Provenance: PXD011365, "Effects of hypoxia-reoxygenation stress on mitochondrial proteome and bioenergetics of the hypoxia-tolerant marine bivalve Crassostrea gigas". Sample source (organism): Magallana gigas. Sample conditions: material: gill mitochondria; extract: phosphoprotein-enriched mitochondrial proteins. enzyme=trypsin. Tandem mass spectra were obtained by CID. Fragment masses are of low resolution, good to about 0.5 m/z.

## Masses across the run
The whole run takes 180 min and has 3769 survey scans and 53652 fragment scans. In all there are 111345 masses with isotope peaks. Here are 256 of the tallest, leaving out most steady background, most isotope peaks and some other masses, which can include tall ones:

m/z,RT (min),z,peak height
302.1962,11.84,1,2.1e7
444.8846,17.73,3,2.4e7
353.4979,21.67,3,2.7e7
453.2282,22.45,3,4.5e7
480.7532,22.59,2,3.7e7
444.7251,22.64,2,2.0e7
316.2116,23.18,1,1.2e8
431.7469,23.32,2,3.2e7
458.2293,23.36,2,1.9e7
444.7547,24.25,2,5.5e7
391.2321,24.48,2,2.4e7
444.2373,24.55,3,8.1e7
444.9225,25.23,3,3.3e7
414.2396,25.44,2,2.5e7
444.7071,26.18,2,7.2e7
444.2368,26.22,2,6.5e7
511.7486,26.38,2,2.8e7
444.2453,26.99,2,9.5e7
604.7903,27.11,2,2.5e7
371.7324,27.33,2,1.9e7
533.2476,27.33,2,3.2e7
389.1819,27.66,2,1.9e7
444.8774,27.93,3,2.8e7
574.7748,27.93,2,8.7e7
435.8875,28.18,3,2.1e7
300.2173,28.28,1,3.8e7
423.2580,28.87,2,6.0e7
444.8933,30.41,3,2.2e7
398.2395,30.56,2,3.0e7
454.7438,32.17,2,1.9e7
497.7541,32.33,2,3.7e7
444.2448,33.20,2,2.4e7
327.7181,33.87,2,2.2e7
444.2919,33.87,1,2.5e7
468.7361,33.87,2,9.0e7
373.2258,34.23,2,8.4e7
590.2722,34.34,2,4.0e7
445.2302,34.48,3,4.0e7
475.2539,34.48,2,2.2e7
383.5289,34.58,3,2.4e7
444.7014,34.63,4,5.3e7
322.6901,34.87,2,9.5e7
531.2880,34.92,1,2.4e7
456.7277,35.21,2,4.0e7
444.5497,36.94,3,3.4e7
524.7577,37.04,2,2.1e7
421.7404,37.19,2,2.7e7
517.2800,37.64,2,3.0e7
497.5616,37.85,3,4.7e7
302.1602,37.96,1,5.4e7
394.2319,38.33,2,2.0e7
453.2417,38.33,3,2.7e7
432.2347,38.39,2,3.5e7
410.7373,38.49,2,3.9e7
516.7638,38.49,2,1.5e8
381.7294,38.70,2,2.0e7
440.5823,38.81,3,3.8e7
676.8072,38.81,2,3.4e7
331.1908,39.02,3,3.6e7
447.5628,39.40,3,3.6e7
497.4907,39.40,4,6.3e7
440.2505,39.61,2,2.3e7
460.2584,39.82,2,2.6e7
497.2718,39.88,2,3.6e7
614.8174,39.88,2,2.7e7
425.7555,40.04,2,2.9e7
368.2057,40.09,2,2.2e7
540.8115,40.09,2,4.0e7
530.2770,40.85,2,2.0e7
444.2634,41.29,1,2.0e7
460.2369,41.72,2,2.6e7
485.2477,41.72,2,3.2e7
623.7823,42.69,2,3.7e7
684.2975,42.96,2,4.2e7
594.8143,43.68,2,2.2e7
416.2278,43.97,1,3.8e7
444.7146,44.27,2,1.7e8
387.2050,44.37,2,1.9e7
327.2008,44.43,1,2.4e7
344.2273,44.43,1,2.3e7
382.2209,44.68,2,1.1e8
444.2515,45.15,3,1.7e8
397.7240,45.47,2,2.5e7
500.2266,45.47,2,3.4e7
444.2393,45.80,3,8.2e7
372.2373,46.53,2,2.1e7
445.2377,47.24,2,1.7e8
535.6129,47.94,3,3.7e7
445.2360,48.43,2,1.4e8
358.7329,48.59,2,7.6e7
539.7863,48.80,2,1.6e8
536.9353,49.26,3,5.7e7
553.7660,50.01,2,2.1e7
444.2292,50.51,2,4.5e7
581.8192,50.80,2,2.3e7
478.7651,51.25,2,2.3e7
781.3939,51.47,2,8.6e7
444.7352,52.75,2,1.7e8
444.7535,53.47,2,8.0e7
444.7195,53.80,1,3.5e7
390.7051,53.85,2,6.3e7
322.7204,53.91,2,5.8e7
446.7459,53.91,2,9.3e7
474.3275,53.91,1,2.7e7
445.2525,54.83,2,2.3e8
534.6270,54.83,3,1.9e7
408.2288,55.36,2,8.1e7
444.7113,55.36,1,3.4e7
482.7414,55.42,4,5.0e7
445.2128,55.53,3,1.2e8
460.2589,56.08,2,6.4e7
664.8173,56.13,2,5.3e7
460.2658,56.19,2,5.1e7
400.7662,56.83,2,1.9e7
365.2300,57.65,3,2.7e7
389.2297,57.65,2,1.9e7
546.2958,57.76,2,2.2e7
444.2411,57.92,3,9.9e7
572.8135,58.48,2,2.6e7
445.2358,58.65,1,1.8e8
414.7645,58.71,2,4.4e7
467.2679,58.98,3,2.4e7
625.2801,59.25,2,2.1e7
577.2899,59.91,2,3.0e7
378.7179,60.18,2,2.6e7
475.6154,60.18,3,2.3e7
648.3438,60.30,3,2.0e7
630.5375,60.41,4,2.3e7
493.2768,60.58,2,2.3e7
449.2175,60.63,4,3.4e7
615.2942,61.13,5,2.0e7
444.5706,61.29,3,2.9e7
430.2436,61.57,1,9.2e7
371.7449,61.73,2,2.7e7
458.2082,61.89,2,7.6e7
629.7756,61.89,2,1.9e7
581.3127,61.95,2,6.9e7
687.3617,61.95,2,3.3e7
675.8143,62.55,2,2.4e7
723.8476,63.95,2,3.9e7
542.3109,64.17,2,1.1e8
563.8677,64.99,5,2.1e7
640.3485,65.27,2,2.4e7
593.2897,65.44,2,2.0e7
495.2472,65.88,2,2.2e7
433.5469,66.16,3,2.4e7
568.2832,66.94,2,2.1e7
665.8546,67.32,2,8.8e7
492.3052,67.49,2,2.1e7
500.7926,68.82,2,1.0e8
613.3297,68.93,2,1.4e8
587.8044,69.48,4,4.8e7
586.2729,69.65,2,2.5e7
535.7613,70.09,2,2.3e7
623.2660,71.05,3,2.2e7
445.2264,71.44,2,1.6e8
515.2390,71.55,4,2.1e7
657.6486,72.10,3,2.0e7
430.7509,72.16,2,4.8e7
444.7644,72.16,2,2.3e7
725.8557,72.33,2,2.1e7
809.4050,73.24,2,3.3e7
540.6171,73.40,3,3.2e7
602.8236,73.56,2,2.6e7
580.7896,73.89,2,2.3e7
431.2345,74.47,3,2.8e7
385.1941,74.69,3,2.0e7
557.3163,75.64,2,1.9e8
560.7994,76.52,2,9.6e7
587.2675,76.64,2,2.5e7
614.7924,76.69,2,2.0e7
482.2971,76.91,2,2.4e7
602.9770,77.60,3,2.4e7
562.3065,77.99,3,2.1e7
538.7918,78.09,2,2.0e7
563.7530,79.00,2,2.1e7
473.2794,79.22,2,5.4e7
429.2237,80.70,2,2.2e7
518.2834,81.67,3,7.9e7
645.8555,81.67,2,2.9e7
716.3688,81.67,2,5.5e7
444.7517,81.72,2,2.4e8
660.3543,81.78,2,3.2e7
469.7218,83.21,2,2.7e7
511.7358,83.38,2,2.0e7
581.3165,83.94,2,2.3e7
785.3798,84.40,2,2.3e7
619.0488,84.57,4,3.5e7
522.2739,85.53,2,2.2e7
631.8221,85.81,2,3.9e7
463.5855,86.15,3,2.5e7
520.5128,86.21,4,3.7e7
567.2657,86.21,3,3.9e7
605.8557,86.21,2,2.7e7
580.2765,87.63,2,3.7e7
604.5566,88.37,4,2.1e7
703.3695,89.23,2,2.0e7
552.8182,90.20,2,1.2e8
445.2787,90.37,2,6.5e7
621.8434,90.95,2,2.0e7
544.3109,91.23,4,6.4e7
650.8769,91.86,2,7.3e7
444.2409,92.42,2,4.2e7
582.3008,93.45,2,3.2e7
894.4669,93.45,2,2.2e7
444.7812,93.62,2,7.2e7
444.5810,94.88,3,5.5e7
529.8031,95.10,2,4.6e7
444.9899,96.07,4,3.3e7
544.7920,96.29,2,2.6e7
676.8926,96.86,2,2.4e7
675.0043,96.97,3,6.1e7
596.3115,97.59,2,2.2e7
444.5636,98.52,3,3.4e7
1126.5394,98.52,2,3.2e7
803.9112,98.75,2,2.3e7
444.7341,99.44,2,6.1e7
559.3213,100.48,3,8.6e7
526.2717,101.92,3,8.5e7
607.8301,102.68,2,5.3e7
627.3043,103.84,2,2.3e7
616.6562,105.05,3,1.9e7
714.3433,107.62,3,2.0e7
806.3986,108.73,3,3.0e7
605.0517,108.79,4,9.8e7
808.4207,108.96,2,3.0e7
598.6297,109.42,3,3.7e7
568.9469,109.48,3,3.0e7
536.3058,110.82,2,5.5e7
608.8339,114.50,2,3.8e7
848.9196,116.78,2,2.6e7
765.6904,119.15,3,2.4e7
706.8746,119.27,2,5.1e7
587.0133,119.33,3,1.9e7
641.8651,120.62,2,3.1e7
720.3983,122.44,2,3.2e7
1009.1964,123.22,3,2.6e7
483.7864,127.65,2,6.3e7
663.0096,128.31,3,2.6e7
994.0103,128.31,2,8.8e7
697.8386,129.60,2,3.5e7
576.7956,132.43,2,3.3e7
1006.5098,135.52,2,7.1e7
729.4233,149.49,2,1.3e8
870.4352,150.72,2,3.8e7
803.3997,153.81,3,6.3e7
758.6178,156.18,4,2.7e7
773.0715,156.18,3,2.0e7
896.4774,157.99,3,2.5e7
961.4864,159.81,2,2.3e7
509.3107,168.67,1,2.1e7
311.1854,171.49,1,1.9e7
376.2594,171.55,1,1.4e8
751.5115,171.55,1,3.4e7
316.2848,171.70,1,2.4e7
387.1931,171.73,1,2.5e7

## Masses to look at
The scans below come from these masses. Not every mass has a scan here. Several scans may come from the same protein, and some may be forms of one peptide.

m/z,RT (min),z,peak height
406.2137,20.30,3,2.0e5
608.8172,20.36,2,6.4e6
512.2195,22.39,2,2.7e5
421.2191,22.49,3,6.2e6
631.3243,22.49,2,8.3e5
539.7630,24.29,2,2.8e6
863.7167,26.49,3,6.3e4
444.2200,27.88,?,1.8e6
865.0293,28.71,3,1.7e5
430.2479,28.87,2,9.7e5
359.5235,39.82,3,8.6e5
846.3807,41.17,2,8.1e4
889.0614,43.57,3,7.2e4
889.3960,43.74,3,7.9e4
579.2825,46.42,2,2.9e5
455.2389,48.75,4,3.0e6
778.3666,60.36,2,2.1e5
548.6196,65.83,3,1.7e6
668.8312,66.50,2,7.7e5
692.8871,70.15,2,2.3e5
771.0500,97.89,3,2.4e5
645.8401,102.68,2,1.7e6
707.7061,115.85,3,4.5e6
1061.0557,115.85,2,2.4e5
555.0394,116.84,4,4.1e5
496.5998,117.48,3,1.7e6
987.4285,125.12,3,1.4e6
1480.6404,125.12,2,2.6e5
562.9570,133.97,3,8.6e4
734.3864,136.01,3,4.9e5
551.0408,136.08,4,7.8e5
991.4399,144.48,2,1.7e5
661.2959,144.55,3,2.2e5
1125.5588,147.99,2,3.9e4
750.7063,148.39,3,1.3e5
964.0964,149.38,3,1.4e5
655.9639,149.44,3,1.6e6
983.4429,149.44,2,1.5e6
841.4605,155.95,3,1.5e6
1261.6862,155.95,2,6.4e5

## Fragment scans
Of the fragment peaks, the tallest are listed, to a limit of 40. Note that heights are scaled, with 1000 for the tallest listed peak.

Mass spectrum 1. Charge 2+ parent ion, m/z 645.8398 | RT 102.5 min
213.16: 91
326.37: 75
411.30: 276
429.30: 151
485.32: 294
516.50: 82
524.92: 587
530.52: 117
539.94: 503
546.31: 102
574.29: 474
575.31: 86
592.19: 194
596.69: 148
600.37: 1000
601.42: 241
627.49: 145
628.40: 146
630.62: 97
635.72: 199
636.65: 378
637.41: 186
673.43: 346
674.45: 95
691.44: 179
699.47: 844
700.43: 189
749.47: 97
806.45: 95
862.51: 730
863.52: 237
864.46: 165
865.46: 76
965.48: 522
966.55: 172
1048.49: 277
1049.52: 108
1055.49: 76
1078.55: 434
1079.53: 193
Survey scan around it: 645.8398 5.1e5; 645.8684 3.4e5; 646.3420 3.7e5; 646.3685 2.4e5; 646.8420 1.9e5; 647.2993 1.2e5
Best candidate: ELWYVDPAVAK - 99%
Fragment annotation: 485.32 -> y5+; 600.37 -> y6+; 699.47 -> y7+; 862.51 -> y8+; 1048.49 -> y9+; 524.92 -> y9++; 429.30 -> b3+; 592.19 -> b4+; 691.44 -> b5+; 806.45 -> b6+; 411.30 -> b3-H2O+; 574.29 -> b4-H2O+; 673.43 -> b5-H2O+; 1055.49 -> b9-H2O+; 636.65 -> p-H2O++; 575.31 -> b4-H2O+ 13C; 601.42 -> y6+ 13C; 674.45 -> b5-H2O+ 13C; 700.43 -> y7+ 13C; 863.52 -> y8+ 13C; 1049.52 -> y9+ 13C

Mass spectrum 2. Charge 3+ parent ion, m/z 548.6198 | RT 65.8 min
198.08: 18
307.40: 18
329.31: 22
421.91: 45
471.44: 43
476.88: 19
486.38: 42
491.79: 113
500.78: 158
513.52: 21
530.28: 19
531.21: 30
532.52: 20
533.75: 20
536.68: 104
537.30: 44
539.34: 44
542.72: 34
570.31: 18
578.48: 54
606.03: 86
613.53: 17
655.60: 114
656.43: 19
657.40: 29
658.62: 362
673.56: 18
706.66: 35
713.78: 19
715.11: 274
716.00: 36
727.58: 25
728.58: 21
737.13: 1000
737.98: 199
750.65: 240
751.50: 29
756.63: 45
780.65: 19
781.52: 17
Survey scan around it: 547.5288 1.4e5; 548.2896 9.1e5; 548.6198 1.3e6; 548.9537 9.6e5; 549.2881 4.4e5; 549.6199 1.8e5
Best candidate: GSALC[Carbamidomethyl]ALEGKNPELGK - 99%
Fragment annotation: 657.40 -> y6+; 486.38 -> y9++; 578.48 -> y11++; 658.62 -> y12++; 715.11 -> y13++; 750.65 -> y14++; 500.78 -> y14+++; 655.60 -> b13-H2O++

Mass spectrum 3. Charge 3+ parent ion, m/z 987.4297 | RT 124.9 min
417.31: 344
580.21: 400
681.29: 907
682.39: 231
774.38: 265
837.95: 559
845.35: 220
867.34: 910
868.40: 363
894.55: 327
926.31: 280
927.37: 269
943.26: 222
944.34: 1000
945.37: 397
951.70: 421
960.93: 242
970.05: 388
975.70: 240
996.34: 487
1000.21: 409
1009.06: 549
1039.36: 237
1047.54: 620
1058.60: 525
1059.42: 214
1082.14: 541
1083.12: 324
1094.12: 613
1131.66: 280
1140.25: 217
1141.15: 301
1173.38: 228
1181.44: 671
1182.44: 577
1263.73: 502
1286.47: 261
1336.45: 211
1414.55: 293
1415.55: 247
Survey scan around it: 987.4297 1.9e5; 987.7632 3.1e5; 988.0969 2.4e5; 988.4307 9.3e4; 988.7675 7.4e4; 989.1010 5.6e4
Best candidate: EQWDSQAVNDLQDSYGQEWTYNQR - 99%
Fragment annotation: 417.31 -> y3+; 580.21 -> y4+; 681.29 -> y5+; 867.34 -> y6+; 996.34 -> y7+; 1181.44 -> y9+; 837.95 -> y13++; 894.55 -> y14++; 951.70 -> y15++; 1009.06 -> y16++; 1058.60 -> y17++; 1094.12 -> y18++; 845.35 -> b7+; 944.34 -> b8+; 1173.38 -> b10+; 1286.47 -> b11+; 1414.55 -> b12+; 1047.54 -> b18++; 1140.25 -> b19++; 926.31 -> b8-H2O+; 1131.66 -> b19-H2O++; 1263.73 -> b21-H2O++; 943.26 -> y15-NH3++ or y15-H2O++; 682.39 -> y5+ 13C; 868.40 -> y6+ 13C; 945.37 -> b8+ 13C; 1182.44 -> y9+ 13C; 1415.55 -> b12+ 13C

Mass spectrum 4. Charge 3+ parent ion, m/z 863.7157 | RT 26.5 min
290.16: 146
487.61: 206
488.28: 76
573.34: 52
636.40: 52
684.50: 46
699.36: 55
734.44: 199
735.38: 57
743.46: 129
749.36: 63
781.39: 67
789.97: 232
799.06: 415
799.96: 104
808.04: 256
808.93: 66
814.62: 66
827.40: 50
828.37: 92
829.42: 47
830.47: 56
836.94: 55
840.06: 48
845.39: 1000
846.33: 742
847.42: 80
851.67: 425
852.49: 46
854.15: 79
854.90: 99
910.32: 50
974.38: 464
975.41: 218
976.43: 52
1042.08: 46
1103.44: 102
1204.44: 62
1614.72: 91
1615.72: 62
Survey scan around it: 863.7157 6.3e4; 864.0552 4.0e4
Best candidate: HEVDTAQETGTSQTEPQNENTSGK picked at isotope +1 - 90%
Fragment annotation: 749.36 -> y7+; 974.38 -> y9+; 487.61 -> y9++; 1103.44 -> y10+; 1204.44 -> y11+; 840.06 -> y16++; 781.39 -> b7+; 910.32 -> b8+; 743.46 -> b14++; 1614.72 -> b15+; 808.04 -> b15++; 1042.08 -> b19++; 488.28 -> y5-H2O+; 734.44 -> b14-H2O++; 799.06 -> b15-H2O++; 975.41 -> y9+ 13C; 1615.72 -> b15+ 13C

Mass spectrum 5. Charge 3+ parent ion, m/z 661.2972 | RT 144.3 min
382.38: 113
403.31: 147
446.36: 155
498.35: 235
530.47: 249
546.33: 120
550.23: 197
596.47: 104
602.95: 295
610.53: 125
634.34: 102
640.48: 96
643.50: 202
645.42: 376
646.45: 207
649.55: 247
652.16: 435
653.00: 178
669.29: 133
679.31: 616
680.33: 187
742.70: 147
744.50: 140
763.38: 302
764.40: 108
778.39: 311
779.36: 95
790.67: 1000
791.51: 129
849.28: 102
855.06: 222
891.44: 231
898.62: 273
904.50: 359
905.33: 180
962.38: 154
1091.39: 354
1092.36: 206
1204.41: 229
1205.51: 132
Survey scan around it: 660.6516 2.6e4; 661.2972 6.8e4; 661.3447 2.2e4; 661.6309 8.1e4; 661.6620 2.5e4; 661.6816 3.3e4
Best candidate: ADASDEEMLELVEM[Oxidation]EVR - 99%
Fragment annotation: 403.31 -> y3+; 550.23 -> y4+; 679.31 -> y5+; 778.39 -> y6+; 891.44 -> y7+; 446.36 -> y7++; 898.62 -> y15++; 849.28 -> b8+; 962.38 -> b9+; 1091.39 -> b10+; 546.33 -> b10++; 1204.41 -> b11+; 602.95 -> b11++; 652.16 -> b12++; 790.67 -> b14++; 855.06 -> b15++; 904.50 -> b16++; 643.50 -> b12-H2O++; 680.33 -> y5+ 13C; 779.36 -> y6+ 13C; 1092.36 -> b10+ 13C; 1205.51 -> b11+ 13C

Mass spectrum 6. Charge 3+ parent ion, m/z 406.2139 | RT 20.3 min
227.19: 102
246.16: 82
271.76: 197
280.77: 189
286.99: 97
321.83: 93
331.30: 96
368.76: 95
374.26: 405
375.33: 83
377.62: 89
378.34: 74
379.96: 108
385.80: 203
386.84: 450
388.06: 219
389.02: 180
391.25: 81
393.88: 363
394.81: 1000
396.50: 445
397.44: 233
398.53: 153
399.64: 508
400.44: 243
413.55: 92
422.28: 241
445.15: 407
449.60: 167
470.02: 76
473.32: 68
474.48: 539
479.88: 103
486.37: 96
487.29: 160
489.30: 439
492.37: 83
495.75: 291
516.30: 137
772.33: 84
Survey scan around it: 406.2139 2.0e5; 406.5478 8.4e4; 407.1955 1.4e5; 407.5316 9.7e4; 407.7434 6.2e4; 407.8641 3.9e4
Best candidate: ILSESNQAQAR - 99%
Fragment annotation: 246.16 -> y2+; 374.26 -> y3+; 445.15 -> y4+; 495.75 -> y9++; 227.19 -> b2+; 772.33 -> b7+; 386.84 -> b7++; 422.28 -> b8++; 486.37 -> b9++; 375.33 -> y3+ 13C

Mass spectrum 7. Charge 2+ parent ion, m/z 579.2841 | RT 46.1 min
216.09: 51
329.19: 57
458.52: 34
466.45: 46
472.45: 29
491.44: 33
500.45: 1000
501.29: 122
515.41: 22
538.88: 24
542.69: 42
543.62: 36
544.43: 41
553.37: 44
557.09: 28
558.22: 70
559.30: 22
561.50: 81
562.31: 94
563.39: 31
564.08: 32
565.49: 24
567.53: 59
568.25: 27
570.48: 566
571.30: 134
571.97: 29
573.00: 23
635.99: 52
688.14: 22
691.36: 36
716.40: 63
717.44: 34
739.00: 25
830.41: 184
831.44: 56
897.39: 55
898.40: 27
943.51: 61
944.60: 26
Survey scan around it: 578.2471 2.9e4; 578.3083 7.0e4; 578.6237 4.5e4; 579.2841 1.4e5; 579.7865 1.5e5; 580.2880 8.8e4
Best candidate: GTPWGTPEQGK - 30%; or another sequence or form - 70%
Fragment annotation: 558.22 -> y5+; 716.40 -> y7+; 500.45 -> y9++; 570.48 -> p-H2O++; 559.30 -> y5+ 13C; 717.44 -> y7+ 13C

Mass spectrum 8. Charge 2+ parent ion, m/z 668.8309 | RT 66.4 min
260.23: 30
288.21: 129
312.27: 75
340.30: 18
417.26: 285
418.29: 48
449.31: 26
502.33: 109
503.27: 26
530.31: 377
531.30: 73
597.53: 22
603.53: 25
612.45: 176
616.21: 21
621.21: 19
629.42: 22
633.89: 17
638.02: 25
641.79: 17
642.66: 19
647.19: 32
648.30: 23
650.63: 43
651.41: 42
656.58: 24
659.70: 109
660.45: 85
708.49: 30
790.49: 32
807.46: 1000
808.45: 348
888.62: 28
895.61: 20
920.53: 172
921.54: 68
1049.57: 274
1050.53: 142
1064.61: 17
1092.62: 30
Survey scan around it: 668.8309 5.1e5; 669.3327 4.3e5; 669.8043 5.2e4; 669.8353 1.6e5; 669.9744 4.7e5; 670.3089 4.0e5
Best candidate: IC[Propionamide]EIPFNSTNK - 90%
Fragment annotation: 449.31 -> y4+; 807.46 -> y7+; 920.53 -> y8+; 1049.57 -> y9+; 612.45 -> y10++; 288.21 -> b2+; 417.26 -> b3+; 530.31 -> b4+; 888.62 -> b7+; 790.49 -> y7-NH3+; 260.23 -> a2+; 502.33 -> a4+; 659.70 -> p-H2O++; 418.29 -> b3+ 13C; 531.30 -> b4+ 13C; 808.45 -> y7+ 13C; 921.54 -> y8+ 13C; 1050.53 -> y9+ 13C

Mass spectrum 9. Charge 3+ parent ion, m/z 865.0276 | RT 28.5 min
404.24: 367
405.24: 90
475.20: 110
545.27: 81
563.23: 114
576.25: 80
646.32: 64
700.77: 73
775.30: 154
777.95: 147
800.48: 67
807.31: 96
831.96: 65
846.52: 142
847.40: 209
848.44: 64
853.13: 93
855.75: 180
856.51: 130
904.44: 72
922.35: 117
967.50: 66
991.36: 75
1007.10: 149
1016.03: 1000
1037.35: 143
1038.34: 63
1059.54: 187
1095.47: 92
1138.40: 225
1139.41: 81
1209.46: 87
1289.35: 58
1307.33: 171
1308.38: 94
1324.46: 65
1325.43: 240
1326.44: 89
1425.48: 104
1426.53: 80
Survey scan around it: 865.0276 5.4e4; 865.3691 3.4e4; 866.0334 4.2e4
Best candidate: SETSASPPSSNAGDGGEASEDQQEQK - 90%
Fragment annotation: 404.24 -> y3+; 775.30 -> y6+; 904.44 -> y7+; 991.36 -> y8+; 831.96 -> y16++; 1016.03 -> y20++; 1059.54 -> y21++; 1138.40 -> y23++; 563.23 -> b6+; 1007.10 -> y20-H2O++; 545.27 -> b6-H2O+

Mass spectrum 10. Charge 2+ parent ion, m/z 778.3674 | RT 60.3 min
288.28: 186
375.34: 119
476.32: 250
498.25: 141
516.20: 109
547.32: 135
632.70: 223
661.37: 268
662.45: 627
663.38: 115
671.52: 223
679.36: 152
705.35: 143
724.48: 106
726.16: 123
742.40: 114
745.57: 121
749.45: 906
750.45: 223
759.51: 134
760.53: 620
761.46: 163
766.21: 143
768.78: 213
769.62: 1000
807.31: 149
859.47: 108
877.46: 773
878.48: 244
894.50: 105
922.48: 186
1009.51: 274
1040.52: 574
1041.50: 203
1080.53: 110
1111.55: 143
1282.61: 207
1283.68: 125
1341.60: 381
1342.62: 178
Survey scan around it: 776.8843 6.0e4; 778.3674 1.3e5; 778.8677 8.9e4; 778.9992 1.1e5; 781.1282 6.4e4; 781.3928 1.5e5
Best candidate: TIDDAYQSGETSIR - 99%
Fragment annotation: 288.28 -> y2+; 476.32 -> y4+; 662.45 -> y6+; 749.45 -> y7+; 877.46 -> y8+; 1040.52 -> y9+; 1111.55 -> y10+; 1341.60 -> y12+; 671.52 -> y12++; 516.20 -> b5+; 679.36 -> b6+; 807.31 -> b7+; 894.50 -> b8+; 1080.53 -> b10+; 859.47 -> y8-H2O+; 547.32 -> y10-H2O++; 498.25 -> b5-H2O+; 661.37 -> b6-H2O+; 375.34 -> y3+ or y7++; 769.62 -> p-H2O++; 663.38 -> y6+ 13C; 750.45 -> y7+ 13C; 878.48 -> y8+ 13C; 1041.50 -> y9+ 13C; 1342.62 -> y12+ 13C

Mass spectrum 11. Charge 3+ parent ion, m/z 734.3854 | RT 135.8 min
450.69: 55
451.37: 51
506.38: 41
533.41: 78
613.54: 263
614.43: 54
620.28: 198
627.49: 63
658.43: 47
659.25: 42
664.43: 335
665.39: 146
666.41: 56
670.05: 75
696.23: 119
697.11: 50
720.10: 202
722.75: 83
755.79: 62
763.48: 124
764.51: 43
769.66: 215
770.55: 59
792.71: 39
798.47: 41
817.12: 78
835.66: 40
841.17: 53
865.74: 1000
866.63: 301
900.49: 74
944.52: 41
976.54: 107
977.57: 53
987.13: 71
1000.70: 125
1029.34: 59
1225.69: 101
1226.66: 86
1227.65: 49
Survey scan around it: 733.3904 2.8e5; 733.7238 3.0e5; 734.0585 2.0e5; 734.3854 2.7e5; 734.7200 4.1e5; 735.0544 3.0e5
Best candidate: DLDKPFFLPVEHVMSITGR - 99%
Fragment annotation: 533.41 -> y5+; 664.43 -> y6+; 763.48 -> y7+; 900.49 -> y8+; 1225.69 -> y11+; 613.54 -> y11++; 670.05 -> y12++; 817.12 -> y14++; 865.74 -> y15++; 620.28 -> y16+++; 987.13 -> y17++; 696.23 -> y18+++; 976.54 -> b8+; 720.10 -> b12++; 769.66 -> b13++; 506.38 -> y9-H2O++; 665.39 -> y6+ 13C; 764.51 -> y7+ 13C; 977.57 -> b8+ 13C; 1226.66 -> y11+ 13C

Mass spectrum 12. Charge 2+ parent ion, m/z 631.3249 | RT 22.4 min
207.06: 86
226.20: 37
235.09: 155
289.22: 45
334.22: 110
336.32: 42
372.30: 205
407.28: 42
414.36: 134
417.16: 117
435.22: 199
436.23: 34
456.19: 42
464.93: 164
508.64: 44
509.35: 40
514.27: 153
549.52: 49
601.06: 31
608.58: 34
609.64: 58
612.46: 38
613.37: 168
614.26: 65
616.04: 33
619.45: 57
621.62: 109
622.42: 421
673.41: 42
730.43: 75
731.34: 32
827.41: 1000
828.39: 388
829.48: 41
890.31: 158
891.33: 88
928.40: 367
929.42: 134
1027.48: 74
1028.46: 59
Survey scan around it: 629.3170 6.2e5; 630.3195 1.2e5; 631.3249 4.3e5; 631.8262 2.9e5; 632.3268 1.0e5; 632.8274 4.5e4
Best candidate: YAVTPGGEDPKK - 99%
Fragment annotation: 372.30 -> y3+; 673.41 -> y6+; 730.43 -> y7+; 827.41 -> y8+; 414.36 -> y8++; 928.40 -> y9+; 464.93 -> y9++; 1027.48 -> y10+; 235.09 -> b2+; 334.22 -> b3+; 435.22 -> b4+; 890.31 -> b9+; 417.16 -> b4-H2O+; 207.06 -> a2+; 407.28 -> a4+; 514.27 -> b5-H2O+ or y10++; 622.42 -> p-H2O++; 436.23 -> b4+ 13C; 731.34 -> y7+ 13C; 828.39 -> y8+ 13C; 891.33 -> b9+ 13C; 929.42 -> y9+ 13C; 1028.46 -> y10+ 13C

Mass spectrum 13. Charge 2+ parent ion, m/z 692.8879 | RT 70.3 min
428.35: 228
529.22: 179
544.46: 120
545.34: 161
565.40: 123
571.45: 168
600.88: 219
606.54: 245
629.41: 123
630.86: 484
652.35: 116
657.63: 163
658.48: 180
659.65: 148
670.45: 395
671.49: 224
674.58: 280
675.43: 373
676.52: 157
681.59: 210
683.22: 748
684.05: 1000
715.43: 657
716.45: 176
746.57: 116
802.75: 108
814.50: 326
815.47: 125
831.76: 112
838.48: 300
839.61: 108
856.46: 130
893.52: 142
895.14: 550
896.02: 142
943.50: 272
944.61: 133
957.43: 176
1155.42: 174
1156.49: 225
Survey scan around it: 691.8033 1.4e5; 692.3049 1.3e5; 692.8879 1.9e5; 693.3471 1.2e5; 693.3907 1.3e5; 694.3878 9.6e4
Best candidate: LASGLEVGETPIAK - 99%
Fragment annotation: 428.35 -> y4+; 658.48 -> y6+; 715.43 -> y7+; 814.50 -> y8+; 943.50 -> y9+; 600.88 -> y12++; 571.45 -> b6+; 670.45 -> b7+; 856.46 -> b9+; 957.43 -> b10+; 652.35 -> b7-H2O+; 838.48 -> b9-H2O+; 684.05 -> p-H2O++; 671.49 -> b7+ 13C; 716.45 -> y7+ 13C; 815.47 -> y8+ 13C; 839.61 -> b9-H2O+ 13C; 944.61 -> y9+ 13C

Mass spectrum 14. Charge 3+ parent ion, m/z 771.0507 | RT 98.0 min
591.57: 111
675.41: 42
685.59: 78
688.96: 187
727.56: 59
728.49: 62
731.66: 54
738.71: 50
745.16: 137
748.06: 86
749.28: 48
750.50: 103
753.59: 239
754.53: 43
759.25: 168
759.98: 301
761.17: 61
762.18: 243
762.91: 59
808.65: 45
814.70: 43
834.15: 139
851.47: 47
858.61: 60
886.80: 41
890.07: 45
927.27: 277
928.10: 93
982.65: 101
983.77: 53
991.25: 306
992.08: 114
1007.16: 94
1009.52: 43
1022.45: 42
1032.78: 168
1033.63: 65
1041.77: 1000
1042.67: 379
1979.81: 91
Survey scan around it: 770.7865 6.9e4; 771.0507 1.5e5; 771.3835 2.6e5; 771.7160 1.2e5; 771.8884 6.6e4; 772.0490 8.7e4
Best candidate: TQTQWEQIDFGQQFTPTKK - 90%
Fragment annotation: 591.57 -> y10++; 834.15 -> y14++; 927.27 -> y15++; 991.25 -> y16++; 1041.77 -> y17++; 1032.78 -> y17-H2O++

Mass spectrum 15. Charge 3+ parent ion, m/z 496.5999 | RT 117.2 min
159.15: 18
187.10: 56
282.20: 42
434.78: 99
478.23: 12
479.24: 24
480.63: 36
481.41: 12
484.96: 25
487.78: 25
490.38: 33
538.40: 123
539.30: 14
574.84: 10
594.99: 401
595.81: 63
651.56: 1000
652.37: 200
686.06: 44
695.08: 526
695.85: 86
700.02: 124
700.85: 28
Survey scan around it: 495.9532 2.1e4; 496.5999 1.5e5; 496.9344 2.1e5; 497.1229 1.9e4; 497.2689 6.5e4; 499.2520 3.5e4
Best candidate: VSILDNLDKWER - 99%
Fragment annotation: 490.38 -> y3+; 480.63 -> y7++; 538.40 -> y8++; 594.99 -> y9++; 651.56 -> y10++; 434.78 -> y10+++; 695.08 -> y11++; 187.10 -> b2+; 686.06 -> y11-H2O++; 282.20 -> b3-H2O+

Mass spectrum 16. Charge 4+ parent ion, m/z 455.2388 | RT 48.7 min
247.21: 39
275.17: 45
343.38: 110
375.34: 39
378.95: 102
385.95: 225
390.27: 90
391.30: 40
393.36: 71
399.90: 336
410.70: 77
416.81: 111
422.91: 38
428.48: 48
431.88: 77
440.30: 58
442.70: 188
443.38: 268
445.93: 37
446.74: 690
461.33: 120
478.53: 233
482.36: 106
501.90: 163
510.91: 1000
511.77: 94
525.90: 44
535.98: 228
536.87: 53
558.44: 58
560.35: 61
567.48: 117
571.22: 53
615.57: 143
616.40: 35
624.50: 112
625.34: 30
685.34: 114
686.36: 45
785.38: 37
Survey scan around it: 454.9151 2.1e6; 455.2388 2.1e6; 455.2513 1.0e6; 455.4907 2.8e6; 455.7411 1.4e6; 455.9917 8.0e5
Best candidate: DKPVMNIGTIGHVDHGK - 99%
Fragment annotation: 375.34 -> y7++; 431.88 -> y8++; 482.36 -> y9++; 510.91 -> y10++; 567.48 -> y11++; 624.50 -> y12++; 416.81 -> y12+++; 440.30 -> b4+; 571.22 -> b5+; 685.34 -> b6+; 343.38 -> b6++; 399.90 -> b7++; 428.48 -> b8++; 501.90 -> y10-H2O++; 615.57 -> y12-H2O++; 686.36 -> b6+ 13C

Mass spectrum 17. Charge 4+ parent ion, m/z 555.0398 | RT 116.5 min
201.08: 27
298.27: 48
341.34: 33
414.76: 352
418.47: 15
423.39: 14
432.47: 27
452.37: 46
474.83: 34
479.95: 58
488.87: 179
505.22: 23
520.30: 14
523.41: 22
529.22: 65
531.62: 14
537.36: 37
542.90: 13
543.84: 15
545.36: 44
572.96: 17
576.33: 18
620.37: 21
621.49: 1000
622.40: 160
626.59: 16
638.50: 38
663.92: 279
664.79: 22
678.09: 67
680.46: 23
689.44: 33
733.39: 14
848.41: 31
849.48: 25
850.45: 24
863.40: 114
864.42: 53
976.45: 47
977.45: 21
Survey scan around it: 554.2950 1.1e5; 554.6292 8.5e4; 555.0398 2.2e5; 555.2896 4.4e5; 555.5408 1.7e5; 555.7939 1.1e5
Relative to scan 11, this peptide measures about 16.00 Da heavier. The peaks in common include scan 11's b8+. Moved by the same mass, divided by the ion's charge: that scan's y6+ to 680.46, y11++ to 621.49, y12++ to 678.09.
Best candidate: DLDKPFFLPVEHVM[Oxidation]SITGR - 90%
Fragment annotation: 680.46 -> y6+; 523.41 -> y9++; 621.49 -> y11++; 414.76 -> y11+++; 678.09 -> y12++; 452.37 -> y12+++; 663.92 -> y17+++; 863.40 -> b7+; 976.45 -> b8+; 488.87 -> b8++; 537.36 -> b9++; 201.08 -> a2+; 864.42 -> b7+ 13C; 977.45 -> b8+ 13C

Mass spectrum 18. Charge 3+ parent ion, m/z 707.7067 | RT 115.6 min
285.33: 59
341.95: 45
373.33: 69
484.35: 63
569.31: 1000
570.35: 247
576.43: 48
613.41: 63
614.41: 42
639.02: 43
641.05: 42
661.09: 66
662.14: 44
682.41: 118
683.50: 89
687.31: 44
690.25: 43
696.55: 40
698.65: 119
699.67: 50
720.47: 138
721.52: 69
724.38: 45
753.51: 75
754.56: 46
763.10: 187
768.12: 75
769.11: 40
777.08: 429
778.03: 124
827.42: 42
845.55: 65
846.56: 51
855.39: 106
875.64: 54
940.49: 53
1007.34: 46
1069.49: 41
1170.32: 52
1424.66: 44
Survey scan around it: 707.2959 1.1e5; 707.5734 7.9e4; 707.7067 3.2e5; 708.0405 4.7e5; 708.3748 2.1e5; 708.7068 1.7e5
Best candidate: IKELLEQC[Carbamidomethyl]DFYLPVPTR - 99%
Fragment annotation: 373.33 -> y3+; 569.31 -> y5+; 285.33 -> y5++; 682.41 -> y6+; 341.95 -> y6++; 845.55 -> y7+; 698.65 -> y11++; 763.10 -> y12++; 940.49 -> y15++; 484.35 -> b4+; 639.02 -> b10++; 720.47 -> b11++; 777.08 -> b12++; 827.42 -> y7-H2O+; 570.35 -> y5+ 13C

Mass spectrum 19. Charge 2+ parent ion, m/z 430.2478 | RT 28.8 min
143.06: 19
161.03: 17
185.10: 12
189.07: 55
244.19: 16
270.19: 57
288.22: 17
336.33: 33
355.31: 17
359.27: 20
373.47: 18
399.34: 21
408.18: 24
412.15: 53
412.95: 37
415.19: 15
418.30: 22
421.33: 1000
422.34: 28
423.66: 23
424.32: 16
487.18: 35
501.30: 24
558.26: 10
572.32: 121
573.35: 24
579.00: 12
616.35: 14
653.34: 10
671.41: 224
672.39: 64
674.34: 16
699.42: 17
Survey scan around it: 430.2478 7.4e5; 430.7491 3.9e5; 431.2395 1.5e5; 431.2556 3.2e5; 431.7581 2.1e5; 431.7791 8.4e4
Best candidate: KDDQLLK - 45%; or TSVTQVPK - 15%; or another sequence or form - 40%
The evidence is split between these peptides.
Fragment annotation for the leading candidate: 501.30 -> y4+; 359.27 -> b3+; 487.18 -> b4+; 572.32 -> a5+; 421.33 -> p-H2O++

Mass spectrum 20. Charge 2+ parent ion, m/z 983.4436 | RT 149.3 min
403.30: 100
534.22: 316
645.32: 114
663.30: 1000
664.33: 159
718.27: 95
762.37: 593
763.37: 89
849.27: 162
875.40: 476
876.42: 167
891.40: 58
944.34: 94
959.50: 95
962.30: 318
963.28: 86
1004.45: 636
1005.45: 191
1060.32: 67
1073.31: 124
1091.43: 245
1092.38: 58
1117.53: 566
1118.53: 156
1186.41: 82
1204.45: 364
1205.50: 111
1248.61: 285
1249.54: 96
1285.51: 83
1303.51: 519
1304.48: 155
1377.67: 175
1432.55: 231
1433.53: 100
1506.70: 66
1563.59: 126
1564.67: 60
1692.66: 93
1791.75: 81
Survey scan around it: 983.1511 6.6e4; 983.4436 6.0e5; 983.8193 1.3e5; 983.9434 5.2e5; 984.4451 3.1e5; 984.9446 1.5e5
Relative to scan 5, the neutral mass is about 16.00 Da lighter. The peaks in common include scan 5's b8+, b9+, b10+, b11+ and y3+. Moved by the same mass: scan 5's y4+ to 534.22, y5+ to 663.30, y6+ to 762.37, y7+ to 875.40.
Best candidate: ADASDEEMLELVEMEVR - 99%
Fragment annotation: 403.30 -> y3+; 534.22 -> y4+; 663.30 -> y5+; 762.37 -> y6+; 875.40 -> y7+; 1004.45 -> y8+; 1117.53 -> y9+; 1248.61 -> y10+; 1377.67 -> y11+; 1506.70 -> y12+; 718.27 -> b7+; 849.27 -> b8+; 962.30 -> b9+; 1091.43 -> b10+; 1204.45 -> b11+; 1303.51 -> b12+; 1432.55 -> b13+; 1563.59 -> b14+; 1692.66 -> b15+; 1791.75 -> b16+; 645.32 -> y5-H2O+; 944.34 -> b9-H2O+; 1073.31 -> b10-H2O+; 1186.41 -> b11-H2O+; 1285.51 -> b12-H2O+; 664.33 -> y5+ 13C; 763.37 -> y6+ 13C; 876.42 -> y7+ 13C; 963.28 -> b9+ 13C; 1005.45 -> y8+ 13C; 1092.38 -> b10+ 13C; 1118.53 -> y9+ 13C; 1205.50 -> b11+ 13C; 1249.54 -> y10+ 13C; 1304.48 -> b12+ 13C; 1433.53 -> b13+ 13C; 1564.67 -> b14+ 13C

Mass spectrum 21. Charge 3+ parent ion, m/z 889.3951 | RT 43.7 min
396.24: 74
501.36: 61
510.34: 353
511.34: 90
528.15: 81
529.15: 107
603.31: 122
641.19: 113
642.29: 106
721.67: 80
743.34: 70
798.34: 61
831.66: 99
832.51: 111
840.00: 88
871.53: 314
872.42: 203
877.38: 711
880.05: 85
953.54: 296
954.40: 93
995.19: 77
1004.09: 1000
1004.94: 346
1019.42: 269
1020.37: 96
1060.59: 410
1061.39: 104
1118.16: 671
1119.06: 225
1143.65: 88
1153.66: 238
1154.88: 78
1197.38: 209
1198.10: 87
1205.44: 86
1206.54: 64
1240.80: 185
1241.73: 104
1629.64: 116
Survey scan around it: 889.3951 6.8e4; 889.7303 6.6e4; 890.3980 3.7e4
Best candidate: QGSSADITNEEEQAGEPETSKDQSK picked at isotope +1 - 90%
Fragment annotation: 1019.42 -> y9+; 510.34 -> y9++; 1205.44 -> y11+; 603.31 -> y11++; 831.66 -> y15++; 953.54 -> y17++; 1004.09 -> y18++; 1060.59 -> y19++; 1118.16 -> y20++; 1153.66 -> y21++; 1197.38 -> y22++; 798.34 -> y22+++; 1240.80 -> y23++; 501.36 -> y9-H2O++; 995.19 -> y18-H2O++; 528.15 -> b6-H2O+; 529.15 -> b6-NH3+; 641.19 -> b7-H2O+; 743.34 -> b8-NH3+; 1629.64 -> b16-NH3+; 1143.65 -> b22-H2O++; 1020.37 -> y9+ 13C; 1206.54 -> y11+ 13C

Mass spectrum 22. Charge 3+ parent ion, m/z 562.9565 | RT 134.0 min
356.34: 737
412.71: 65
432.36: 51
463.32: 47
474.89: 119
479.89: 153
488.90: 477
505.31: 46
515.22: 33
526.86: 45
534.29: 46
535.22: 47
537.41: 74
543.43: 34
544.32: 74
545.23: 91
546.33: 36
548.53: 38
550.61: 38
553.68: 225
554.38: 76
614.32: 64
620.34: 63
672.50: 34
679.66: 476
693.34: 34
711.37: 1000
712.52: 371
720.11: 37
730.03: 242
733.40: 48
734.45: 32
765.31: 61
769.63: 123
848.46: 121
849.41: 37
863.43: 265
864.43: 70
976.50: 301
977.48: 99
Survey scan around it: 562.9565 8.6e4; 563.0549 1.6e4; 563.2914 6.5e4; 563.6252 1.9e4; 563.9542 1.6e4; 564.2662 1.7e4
Compared with scan 11, the neutral mass is about 514.29 Da lighter. The peaks in common include scan 11's b8+, b12++ and b13++. Moved by the same mass, divided by the ion's charge: that scan's y11+ to 711.37 (y6+ here), y11++ to 356.34 (y6++ here), y12++ to 412.71 (y7++ here), y17++ to 730.03 (y12++ here).
Best candidate: DLDKPFFLPVEHVM - 99%
Fragment annotation: 515.22 -> y4+; 614.32 -> y5+; 711.37 -> y6+; 356.34 -> y6++; 412.71 -> y7++; 672.50 -> y11++; 730.03 -> y12++; 863.43 -> b7+; 432.36 -> b7++; 976.50 -> b8+; 488.90 -> b8++; 537.41 -> b9++; 720.11 -> b12++; 769.63 -> b13++; 693.34 -> y6-H2O+; 479.89 -> b8-H2O++; 712.52 -> y6+ 13C; 864.43 -> b7+ 13C; 977.48 -> b8+ 13C

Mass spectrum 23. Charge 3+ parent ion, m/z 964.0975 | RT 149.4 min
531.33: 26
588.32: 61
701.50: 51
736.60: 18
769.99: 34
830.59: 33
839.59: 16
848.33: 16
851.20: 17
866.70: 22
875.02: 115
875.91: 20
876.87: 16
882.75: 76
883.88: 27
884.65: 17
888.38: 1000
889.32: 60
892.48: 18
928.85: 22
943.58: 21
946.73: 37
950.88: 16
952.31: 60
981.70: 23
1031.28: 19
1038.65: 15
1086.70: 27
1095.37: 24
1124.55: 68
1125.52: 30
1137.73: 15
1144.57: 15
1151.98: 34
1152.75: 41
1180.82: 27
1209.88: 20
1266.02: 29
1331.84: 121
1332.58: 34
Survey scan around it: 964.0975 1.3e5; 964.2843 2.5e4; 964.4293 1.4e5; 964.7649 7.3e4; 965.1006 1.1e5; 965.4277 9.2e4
Best candidate: EVPM[Oxidation]DDNFREAFNNAYMELGGLGER - 90%
Fragment annotation: 531.33 -> y5+; 701.50 -> y7+; 830.59 -> y8+; 1124.55 -> y10+; 1331.84 -> y23++; 888.38 -> y23+++; 1180.82 -> b20++; 943.58 -> y9-H2O+; 875.02 -> b15-H2O++; 1125.52 -> y10+ 13C

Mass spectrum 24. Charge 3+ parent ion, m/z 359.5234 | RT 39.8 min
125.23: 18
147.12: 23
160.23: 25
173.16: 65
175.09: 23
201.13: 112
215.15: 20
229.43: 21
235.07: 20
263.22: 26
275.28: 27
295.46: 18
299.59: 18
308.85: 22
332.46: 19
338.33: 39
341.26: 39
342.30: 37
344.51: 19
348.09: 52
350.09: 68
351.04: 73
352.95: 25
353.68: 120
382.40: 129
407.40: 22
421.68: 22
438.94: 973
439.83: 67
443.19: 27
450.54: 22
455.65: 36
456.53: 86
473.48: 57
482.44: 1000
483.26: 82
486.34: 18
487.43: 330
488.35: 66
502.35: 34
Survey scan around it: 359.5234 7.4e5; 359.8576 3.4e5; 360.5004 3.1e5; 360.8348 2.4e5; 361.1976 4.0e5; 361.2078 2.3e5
Best candidate: LSLFHQGM[Oxidation]K - 99%
Fragment annotation: 147.12 -> y1+; 351.04 -> y3+; 308.85 -> y5++; 382.40 -> y6++; 438.94 -> y7++; 482.44 -> y8++; 201.13 -> b2+; 173.16 -> a2+; 353.68 -> p-H2O+++

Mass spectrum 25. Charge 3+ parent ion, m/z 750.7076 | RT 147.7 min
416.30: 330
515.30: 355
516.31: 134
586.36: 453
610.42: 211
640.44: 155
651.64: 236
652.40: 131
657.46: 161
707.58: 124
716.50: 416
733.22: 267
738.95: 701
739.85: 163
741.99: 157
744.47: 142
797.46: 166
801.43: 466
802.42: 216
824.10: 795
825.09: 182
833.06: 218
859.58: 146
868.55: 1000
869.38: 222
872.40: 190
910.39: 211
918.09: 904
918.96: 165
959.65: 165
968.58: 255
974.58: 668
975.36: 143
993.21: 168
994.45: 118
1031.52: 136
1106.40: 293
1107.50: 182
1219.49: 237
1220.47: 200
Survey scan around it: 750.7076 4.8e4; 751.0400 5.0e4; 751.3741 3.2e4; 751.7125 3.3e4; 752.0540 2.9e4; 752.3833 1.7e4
Best candidate: QGEPGDDFFIITEGSAAVLQR - 99%
Fragment annotation: 416.30 -> y3+; 515.30 -> y4+; 586.36 -> y5+; 657.46 -> y6+; 744.47 -> y7+; 801.43 -> y8+; 1031.52 -> y10+; 968.58 -> y18++; 1106.40 -> b10+; 1219.49 -> b11+; 610.42 -> b11++; 797.46 -> b15++; 833.06 -> b16++; 868.55 -> b17++; 918.09 -> b18++; 974.58 -> b19++; 959.65 -> y18-H2O++; 716.50 -> b13-H2O++; 824.10 -> b16-H2O++; 859.58 -> b17-H2O++; 802.42 -> y8+ 13C; 1107.50 -> b10+ 13C; 1220.47 -> b11+ 13C

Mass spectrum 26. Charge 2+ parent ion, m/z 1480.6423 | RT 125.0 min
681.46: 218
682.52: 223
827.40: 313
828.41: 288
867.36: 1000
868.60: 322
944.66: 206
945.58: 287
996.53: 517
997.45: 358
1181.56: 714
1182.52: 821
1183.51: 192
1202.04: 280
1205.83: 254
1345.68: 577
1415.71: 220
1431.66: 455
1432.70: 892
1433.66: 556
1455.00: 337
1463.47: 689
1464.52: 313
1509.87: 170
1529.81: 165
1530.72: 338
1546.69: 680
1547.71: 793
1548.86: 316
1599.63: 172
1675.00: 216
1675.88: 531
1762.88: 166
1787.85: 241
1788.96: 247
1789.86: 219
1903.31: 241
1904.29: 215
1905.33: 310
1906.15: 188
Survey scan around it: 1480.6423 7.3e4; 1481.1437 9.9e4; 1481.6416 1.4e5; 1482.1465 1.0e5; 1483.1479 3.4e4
Same neutral mass as scan 3, at another charge and at about the same time. Recurring here: scan 3's y5+, y6+, y7+ and y9+.
Best candidate: EQWDSQAVNDLQDSYGQEWTYNQR - 90%
Fragment annotation: 681.46 -> y5+; 867.36 -> y6+; 996.53 -> y7+; 1181.56 -> y9+; 1431.66 -> y11+; 1546.69 -> y12+; 1787.85 -> y14+; 1529.81 -> b13+; 827.40 -> b7-H2O+; 1599.63 -> b14-NH3+; 1762.88 -> b15-NH3+; 997.45 -> y7+ 13C; 1547.71 -> y12+ 13C; 1788.96 -> y14+ 13C

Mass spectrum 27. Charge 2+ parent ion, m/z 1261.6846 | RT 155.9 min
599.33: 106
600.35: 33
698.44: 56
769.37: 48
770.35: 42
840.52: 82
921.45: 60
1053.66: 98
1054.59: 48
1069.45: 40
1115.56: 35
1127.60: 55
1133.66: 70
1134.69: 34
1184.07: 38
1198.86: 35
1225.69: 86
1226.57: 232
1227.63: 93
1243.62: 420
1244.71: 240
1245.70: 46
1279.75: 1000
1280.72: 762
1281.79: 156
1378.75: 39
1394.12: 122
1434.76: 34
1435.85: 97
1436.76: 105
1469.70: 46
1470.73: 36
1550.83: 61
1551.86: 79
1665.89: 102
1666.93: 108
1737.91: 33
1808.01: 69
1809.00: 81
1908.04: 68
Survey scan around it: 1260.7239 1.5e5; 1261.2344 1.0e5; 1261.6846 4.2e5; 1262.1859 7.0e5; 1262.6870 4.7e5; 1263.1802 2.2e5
Best candidate: QLINFVAADDGVPEPEIIIEVLK - 90%
Fragment annotation: 1053.66 -> y9+; 1279.75 -> y11+; 1378.75 -> y12+; 1435.85 -> y13+; 1550.83 -> y14+; 1665.89 -> y15+; 1808.01 -> y17+; 1243.62 -> b12+; 1469.70 -> b14+; 599.33 -> b5-NH3+; 698.44 -> b6-NH3+; 769.37 -> b7-NH3+; 840.52 -> b8-NH3+; 1069.45 -> b10-H2O+; 1127.60 -> b11-NH3+; 1225.69 -> b12-H2O+; 1226.57 -> b12-NH3+; 600.35 -> b5-NH3+ 13C; 1054.59 -> y9+ 13C; 1227.63 -> b12-NH3+ 13C; 1244.71 -> b12+ 13C; 1280.72 -> y11+ 13C; 1436.76 -> y13+ 13C; 1470.73 -> b14+ 13C; 1666.93 -> y15+ 13C

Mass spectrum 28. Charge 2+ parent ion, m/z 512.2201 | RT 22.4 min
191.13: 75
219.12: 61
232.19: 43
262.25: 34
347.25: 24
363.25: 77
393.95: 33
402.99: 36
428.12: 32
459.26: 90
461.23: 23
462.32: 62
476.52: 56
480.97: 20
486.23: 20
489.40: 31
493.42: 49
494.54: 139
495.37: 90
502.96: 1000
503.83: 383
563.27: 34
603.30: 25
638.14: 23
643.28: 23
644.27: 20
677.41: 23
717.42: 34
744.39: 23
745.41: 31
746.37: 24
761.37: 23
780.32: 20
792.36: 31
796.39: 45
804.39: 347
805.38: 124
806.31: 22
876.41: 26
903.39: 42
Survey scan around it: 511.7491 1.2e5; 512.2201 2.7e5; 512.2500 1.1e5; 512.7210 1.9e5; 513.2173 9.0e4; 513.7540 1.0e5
Best candidate: C[Propionamide]GDNTVMGR - 70%; or another sequence or form - 30%
Fragment annotation: 363.25 -> y3+; 462.32 -> y4+; 563.27 -> y5+; 677.41 -> y6+; 347.25 -> b3+; 461.23 -> b4+; 643.28 -> b6-H2O+; 502.96 -> p-H2O++

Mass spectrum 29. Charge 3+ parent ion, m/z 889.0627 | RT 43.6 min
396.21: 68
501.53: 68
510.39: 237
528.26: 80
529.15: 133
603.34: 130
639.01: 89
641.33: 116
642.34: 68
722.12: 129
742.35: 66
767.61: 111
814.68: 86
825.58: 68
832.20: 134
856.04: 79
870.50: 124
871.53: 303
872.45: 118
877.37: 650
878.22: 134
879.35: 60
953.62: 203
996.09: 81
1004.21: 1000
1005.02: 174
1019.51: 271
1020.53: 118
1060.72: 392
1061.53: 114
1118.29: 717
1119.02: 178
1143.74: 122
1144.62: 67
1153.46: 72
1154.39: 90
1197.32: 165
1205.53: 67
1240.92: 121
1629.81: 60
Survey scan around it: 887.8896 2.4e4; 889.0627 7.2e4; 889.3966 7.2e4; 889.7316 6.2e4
Best candidate: QGSSADITNEEEQAGEPETSKDQSK - 99%
Fragment annotation: 1019.51 -> y9+; 510.39 -> y9++; 1205.53 -> y11+; 603.34 -> y11++; 639.01 -> y12++; 767.61 -> y14++; 832.20 -> y15++; 953.62 -> y17++; 1004.21 -> y18++; 1060.72 -> y19++; 1118.29 -> y20++; 1153.46 -> y21++; 1197.32 -> y22++; 1240.92 -> y23++; 528.26 -> b6-H2O+; 529.15 -> b6-NH3+; 641.33 -> b7-H2O+; 742.35 -> b8-H2O+; 722.12 -> b14-H2O++; 1629.81 -> b16-NH3+; 1143.74 -> b22-H2O++; 1020.53 -> y9+ 13C

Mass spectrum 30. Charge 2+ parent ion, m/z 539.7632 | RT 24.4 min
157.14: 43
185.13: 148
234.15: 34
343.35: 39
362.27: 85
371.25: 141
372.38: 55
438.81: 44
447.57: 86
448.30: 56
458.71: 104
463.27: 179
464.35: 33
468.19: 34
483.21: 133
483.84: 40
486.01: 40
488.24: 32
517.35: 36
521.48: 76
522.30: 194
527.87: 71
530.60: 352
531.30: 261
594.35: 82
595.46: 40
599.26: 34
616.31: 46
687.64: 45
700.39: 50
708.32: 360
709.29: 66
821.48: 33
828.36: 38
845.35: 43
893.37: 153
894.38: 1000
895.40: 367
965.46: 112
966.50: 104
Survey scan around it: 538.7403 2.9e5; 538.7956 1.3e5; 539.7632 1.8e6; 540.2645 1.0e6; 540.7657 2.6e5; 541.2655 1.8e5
Best candidate: LAGENMTGASK - 99%
Fragment annotation: 234.15 -> y2+; 362.27 -> y4+; 463.27 -> y5+; 594.35 -> y6+; 708.32 -> y7+; 894.38 -> y9+; 447.57 -> y9++; 965.46 -> y10+; 483.21 -> y10++; 185.13 -> b2+; 371.25 -> b4+; 616.31 -> b6+; 845.35 -> b9+; 438.81 -> y9-H2O++; 468.19 -> b5-NH3+; 599.26 -> b6-NH3+; 700.39 -> b7-NH3+; 828.36 -> b9-NH3+; 157.14 -> a2+; 343.35 -> a4+; 530.60 -> p-H2O++; 464.35 -> y5+ 13C; 595.46 -> y6+ 13C; 709.29 -> y7+ 13C; 895.40 -> y9+ 13C

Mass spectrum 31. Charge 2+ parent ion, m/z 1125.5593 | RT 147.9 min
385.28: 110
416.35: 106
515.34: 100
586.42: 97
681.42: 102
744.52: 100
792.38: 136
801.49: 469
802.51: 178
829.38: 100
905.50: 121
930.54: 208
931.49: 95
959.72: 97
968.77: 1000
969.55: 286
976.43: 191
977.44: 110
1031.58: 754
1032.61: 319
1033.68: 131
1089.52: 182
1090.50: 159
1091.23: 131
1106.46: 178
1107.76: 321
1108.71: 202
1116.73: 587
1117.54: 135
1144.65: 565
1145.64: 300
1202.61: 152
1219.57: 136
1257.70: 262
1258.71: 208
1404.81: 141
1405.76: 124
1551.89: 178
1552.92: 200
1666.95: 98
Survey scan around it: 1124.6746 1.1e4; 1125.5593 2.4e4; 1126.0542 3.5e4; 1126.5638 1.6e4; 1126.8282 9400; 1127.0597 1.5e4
The same neutral mass as scan 25, in a different charge state and at about the same time. Shared peaks include that scan's b11+, y3+, y4+, y5+, y7+, y8+, y10+ and y18++.
Best candidate: QGEPGDDFFIITEGSAAVLQR - 99%
Fragment annotation: 416.35 -> y3+; 515.34 -> y4+; 586.42 -> y5+; 744.52 -> y7+; 801.49 -> y8+; 930.54 -> y9+; 1031.58 -> y10+; 1144.65 -> y11+; 1257.70 -> y12+; 1404.81 -> y13+; 1551.89 -> y14+; 1666.95 -> y15+; 968.77 -> y18++; 1106.46 -> b10+; 1219.57 -> b11+; 959.72 -> y18-H2O++; 681.42 -> b7-H2O+; 829.38 -> b8-NH3+; 976.43 -> b9-NH3+; 1089.52 -> b10-NH3+; 1202.61 -> b11-NH3+; 1116.73 -> p-H2O++; 802.51 -> y8+ 13C; 931.49 -> y9+ 13C; 977.44 -> b9-NH3+ 13C; 1032.61 -> y10+ 13C; 1090.50 -> b10-NH3+ 13C; 1145.64 -> y11+ 13C; 1258.71 -> y12+ 13C; 1405.76 -> y13+ 13C; 1552.92 -> y14+ 13C

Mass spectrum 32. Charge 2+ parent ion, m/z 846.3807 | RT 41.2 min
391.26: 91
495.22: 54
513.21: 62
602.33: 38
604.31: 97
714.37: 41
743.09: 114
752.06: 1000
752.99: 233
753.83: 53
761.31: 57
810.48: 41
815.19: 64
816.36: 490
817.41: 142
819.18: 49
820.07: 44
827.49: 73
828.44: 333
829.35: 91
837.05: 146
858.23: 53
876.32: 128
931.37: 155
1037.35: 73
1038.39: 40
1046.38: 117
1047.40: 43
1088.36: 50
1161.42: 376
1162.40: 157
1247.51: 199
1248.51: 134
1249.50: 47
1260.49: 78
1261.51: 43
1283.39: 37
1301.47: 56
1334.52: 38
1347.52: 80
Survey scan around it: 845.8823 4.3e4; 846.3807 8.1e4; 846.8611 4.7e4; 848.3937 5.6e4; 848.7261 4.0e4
Best candidate: no confident match

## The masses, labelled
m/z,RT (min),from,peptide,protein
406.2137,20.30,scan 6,ILSESNQAQAR,"Elongation factor Tu, mitochondrial (A0A8W8M711)"
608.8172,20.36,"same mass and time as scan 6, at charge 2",ILSESNQAQAR,"Elongation factor Tu, mitochondrial (A0A8W8M711)"
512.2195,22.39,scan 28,C[Propionamide]GDNTVMGR (uncertain),"Sodium/potassium-transporting ATPase subunit alpha (K1R0L4), if the peptide is right"
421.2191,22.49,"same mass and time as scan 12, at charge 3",YAVTPGGEDPKK,Sodium/potassium-transporting ATPase subunit alpha (K1R0L4)
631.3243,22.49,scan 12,YAVTPGGEDPKK,Sodium/potassium-transporting ATPase subunit alpha (K1R0L4)
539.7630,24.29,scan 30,LAGENMTGASK,"Apoptosis-inducing factor 1, mitochondrial (K1QYF5)"
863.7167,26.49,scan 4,HEVDTAQETGTSQTEPQNENTSGK picked at isotope +1,Cyclic nucleotide-binding domain-containing protein (A0A8W8MDX4)
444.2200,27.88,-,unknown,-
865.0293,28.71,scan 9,SETSASPPSSNAGDGGEASEDQQEQK,Cyclic nucleotide-binding domain-containing protein (A0A8W8MDX4)
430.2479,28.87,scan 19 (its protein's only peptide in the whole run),KDDQLLK (only a guess),"Importin subunit alpha-1 (K1PJ06), if the peptide is right (rests on one peptide)"
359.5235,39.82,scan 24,LSLFHQGM[Oxidation]K,Sodium/potassium-transporting ATPase subunit alpha (K1R0L4)
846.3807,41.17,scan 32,unknown,-
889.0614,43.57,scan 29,QGSSADITNEEEQAGEPETSKDQSK,HECT-type E3 ubiquitin transferase (A0A8W8LVG3)
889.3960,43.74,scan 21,QGSSADITNEEEQAGEPETSKDQSK picked at isotope +1,HECT-type E3 ubiquitin transferase (A0A8W8LVG3)
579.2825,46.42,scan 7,GTPWGTPEQGK (only a guess),"ORM1-like protein 2 (A0A8W8MF26), if the peptide is right"
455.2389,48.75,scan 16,DKPVMNIGTIGHVDHGK,"Elongation factor Tu, mitochondrial (A0A8W8M711)"
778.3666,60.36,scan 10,TIDDAYQSGETSIR,HECT-type E3 ubiquitin transferase (A0A8W8LVG3)
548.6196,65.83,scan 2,GSALC[Carbamidomethyl]ALEGKNPELGK,"Elongation factor Tu, mitochondrial (A0A8W8M711)"
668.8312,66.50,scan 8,IC[Propionamide]EIPFNSTNK,Sodium/potassium-transporting ATPase subunit alpha (K1R0L4)
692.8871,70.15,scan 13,LASGLEVGETPIAK,Sodium/potassium-transporting ATPase subunit alpha (K1R0L4)
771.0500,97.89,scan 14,TQTQWEQIDFGQQFTPTKK,ORM1-like protein 2 (A0A8W8MF26)
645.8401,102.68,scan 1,ELWYVDPAVAK,"Apoptosis-inducing factor 1, mitochondrial (K1QYF5)"
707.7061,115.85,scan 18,IKELLEQC[Carbamidomethyl]DFYLPVPTR,"Elongation factor Tu, mitochondrial (A0A8W8M711)"
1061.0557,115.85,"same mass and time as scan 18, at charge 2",IKELLEQC[Carbamidomethyl]DFYLPVPTR,"Elongation factor Tu, mitochondrial (A0A8W8M711)"
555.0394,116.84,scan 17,DLDKPFFLPVEHVM[Oxidation]SITGR,"Elongation factor Tu, mitochondrial (A0A8W8M711)"
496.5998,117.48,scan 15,VSILDNLDKWER,Cyclic nucleotide-binding domain-containing protein (A0A8W8MDX4)
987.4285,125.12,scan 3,EQWDSQAVNDLQDSYGQEWTYNQR,Sodium/potassium-transporting ATPase subunit alpha (K1R0L4)
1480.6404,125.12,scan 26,EQWDSQAVNDLQDSYGQEWTYNQR,Sodium/potassium-transporting ATPase subunit alpha (K1R0L4)
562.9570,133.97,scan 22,DLDKPFFLPVEHVM,"Elongation factor Tu, mitochondrial (A0A8W8M711)"
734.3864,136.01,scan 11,DLDKPFFLPVEHVMSITGR,"Elongation factor Tu, mitochondrial (A0A8W8M711)"
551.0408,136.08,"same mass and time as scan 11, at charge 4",DLDKPFFLPVEHVMSITGR,"Elongation factor Tu, mitochondrial (A0A8W8M711)"
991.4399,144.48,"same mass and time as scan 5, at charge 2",ADASDEEMLELVEM[Oxidation]EVR,"Elongation factor Tu, mitochondrial (A0A8W8M711)"
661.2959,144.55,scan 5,ADASDEEMLELVEM[Oxidation]EVR,"Elongation factor Tu, mitochondrial (A0A8W8M711)"
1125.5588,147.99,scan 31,QGEPGDDFFIITEGSAAVLQR,Cyclic nucleotide-binding domain-containing protein (A0A8W8MDX4)
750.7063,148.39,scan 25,QGEPGDDFFIITEGSAAVLQR,Cyclic nucleotide-binding domain-containing protein (A0A8W8MDX4)
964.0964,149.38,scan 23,EVPM[Oxidation]DDNFREAFNNAYMELGGLGER,Sodium/potassium-transporting ATPase subunit alpha (K1R0L4)
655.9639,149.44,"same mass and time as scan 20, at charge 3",ADASDEEMLELVEMEVR,"Elongation factor Tu, mitochondrial (A0A8W8M711)"
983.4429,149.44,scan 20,ADASDEEMLELVEMEVR,"Elongation factor Tu, mitochondrial (A0A8W8M711)"
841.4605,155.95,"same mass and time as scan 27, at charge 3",QLINFVAADDGVPEPEIIIEVLK,"Cytochrome c oxidase subunit 5A, mitochondrial (K1PVD7)"
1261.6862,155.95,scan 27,QLINFVAADDGVPEPEIIIEVLK,"Cytochrome c oxidase subunit 5A, mitochondrial (K1PVD7)"

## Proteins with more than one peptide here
- Scans 1 and 30: 2 peptides of Apoptosis-inducing factor 1, mitochondrial (CGI_10005410, K1QYF5, Magallana gigas). These scans cover residues 119-129 and 398-408 of its 543 residues.
- Scans 2, 5, 6, 11, 16, 17, 18, 20 and 22: 7 peptides of Elongation factor Tu, mitochondrial (A0A8W8M711, Magallana gigas). These scans cover residues 61-77, 87-97, 190-206, 224-239 and 242-277 of its 476 residues.
- Scans 3, 8, 12, 13, 23, 24 and 26: 6 peptides of Sodium/potassium-transporting ATPase subunit alpha (CGI_10005591, K1R0L4, Magallana gigas). These scans cover residues 54-65, 317-330, 521-531, 553-577, 915-938 and 969-977 of its 1050 residues. Scan 28 may belong here too.
- Scans 4, 9, 15, 25 and 31: 4 peptides of Cyclic nucleotide-binding domain-containing protein (A0A8W8MDX4, Magallana gigas). These scans cover residues 30-53, 66-91, 279-290 and 311-331 of its 407 residues.
- Scans 10, 21 and 29: 2 peptides of HECT-type E3 ubiquitin transferase (A0A8W8LVG3, Magallana gigas). These scans cover residues 1699-1712 and 2026-2050 of its 4407 residues.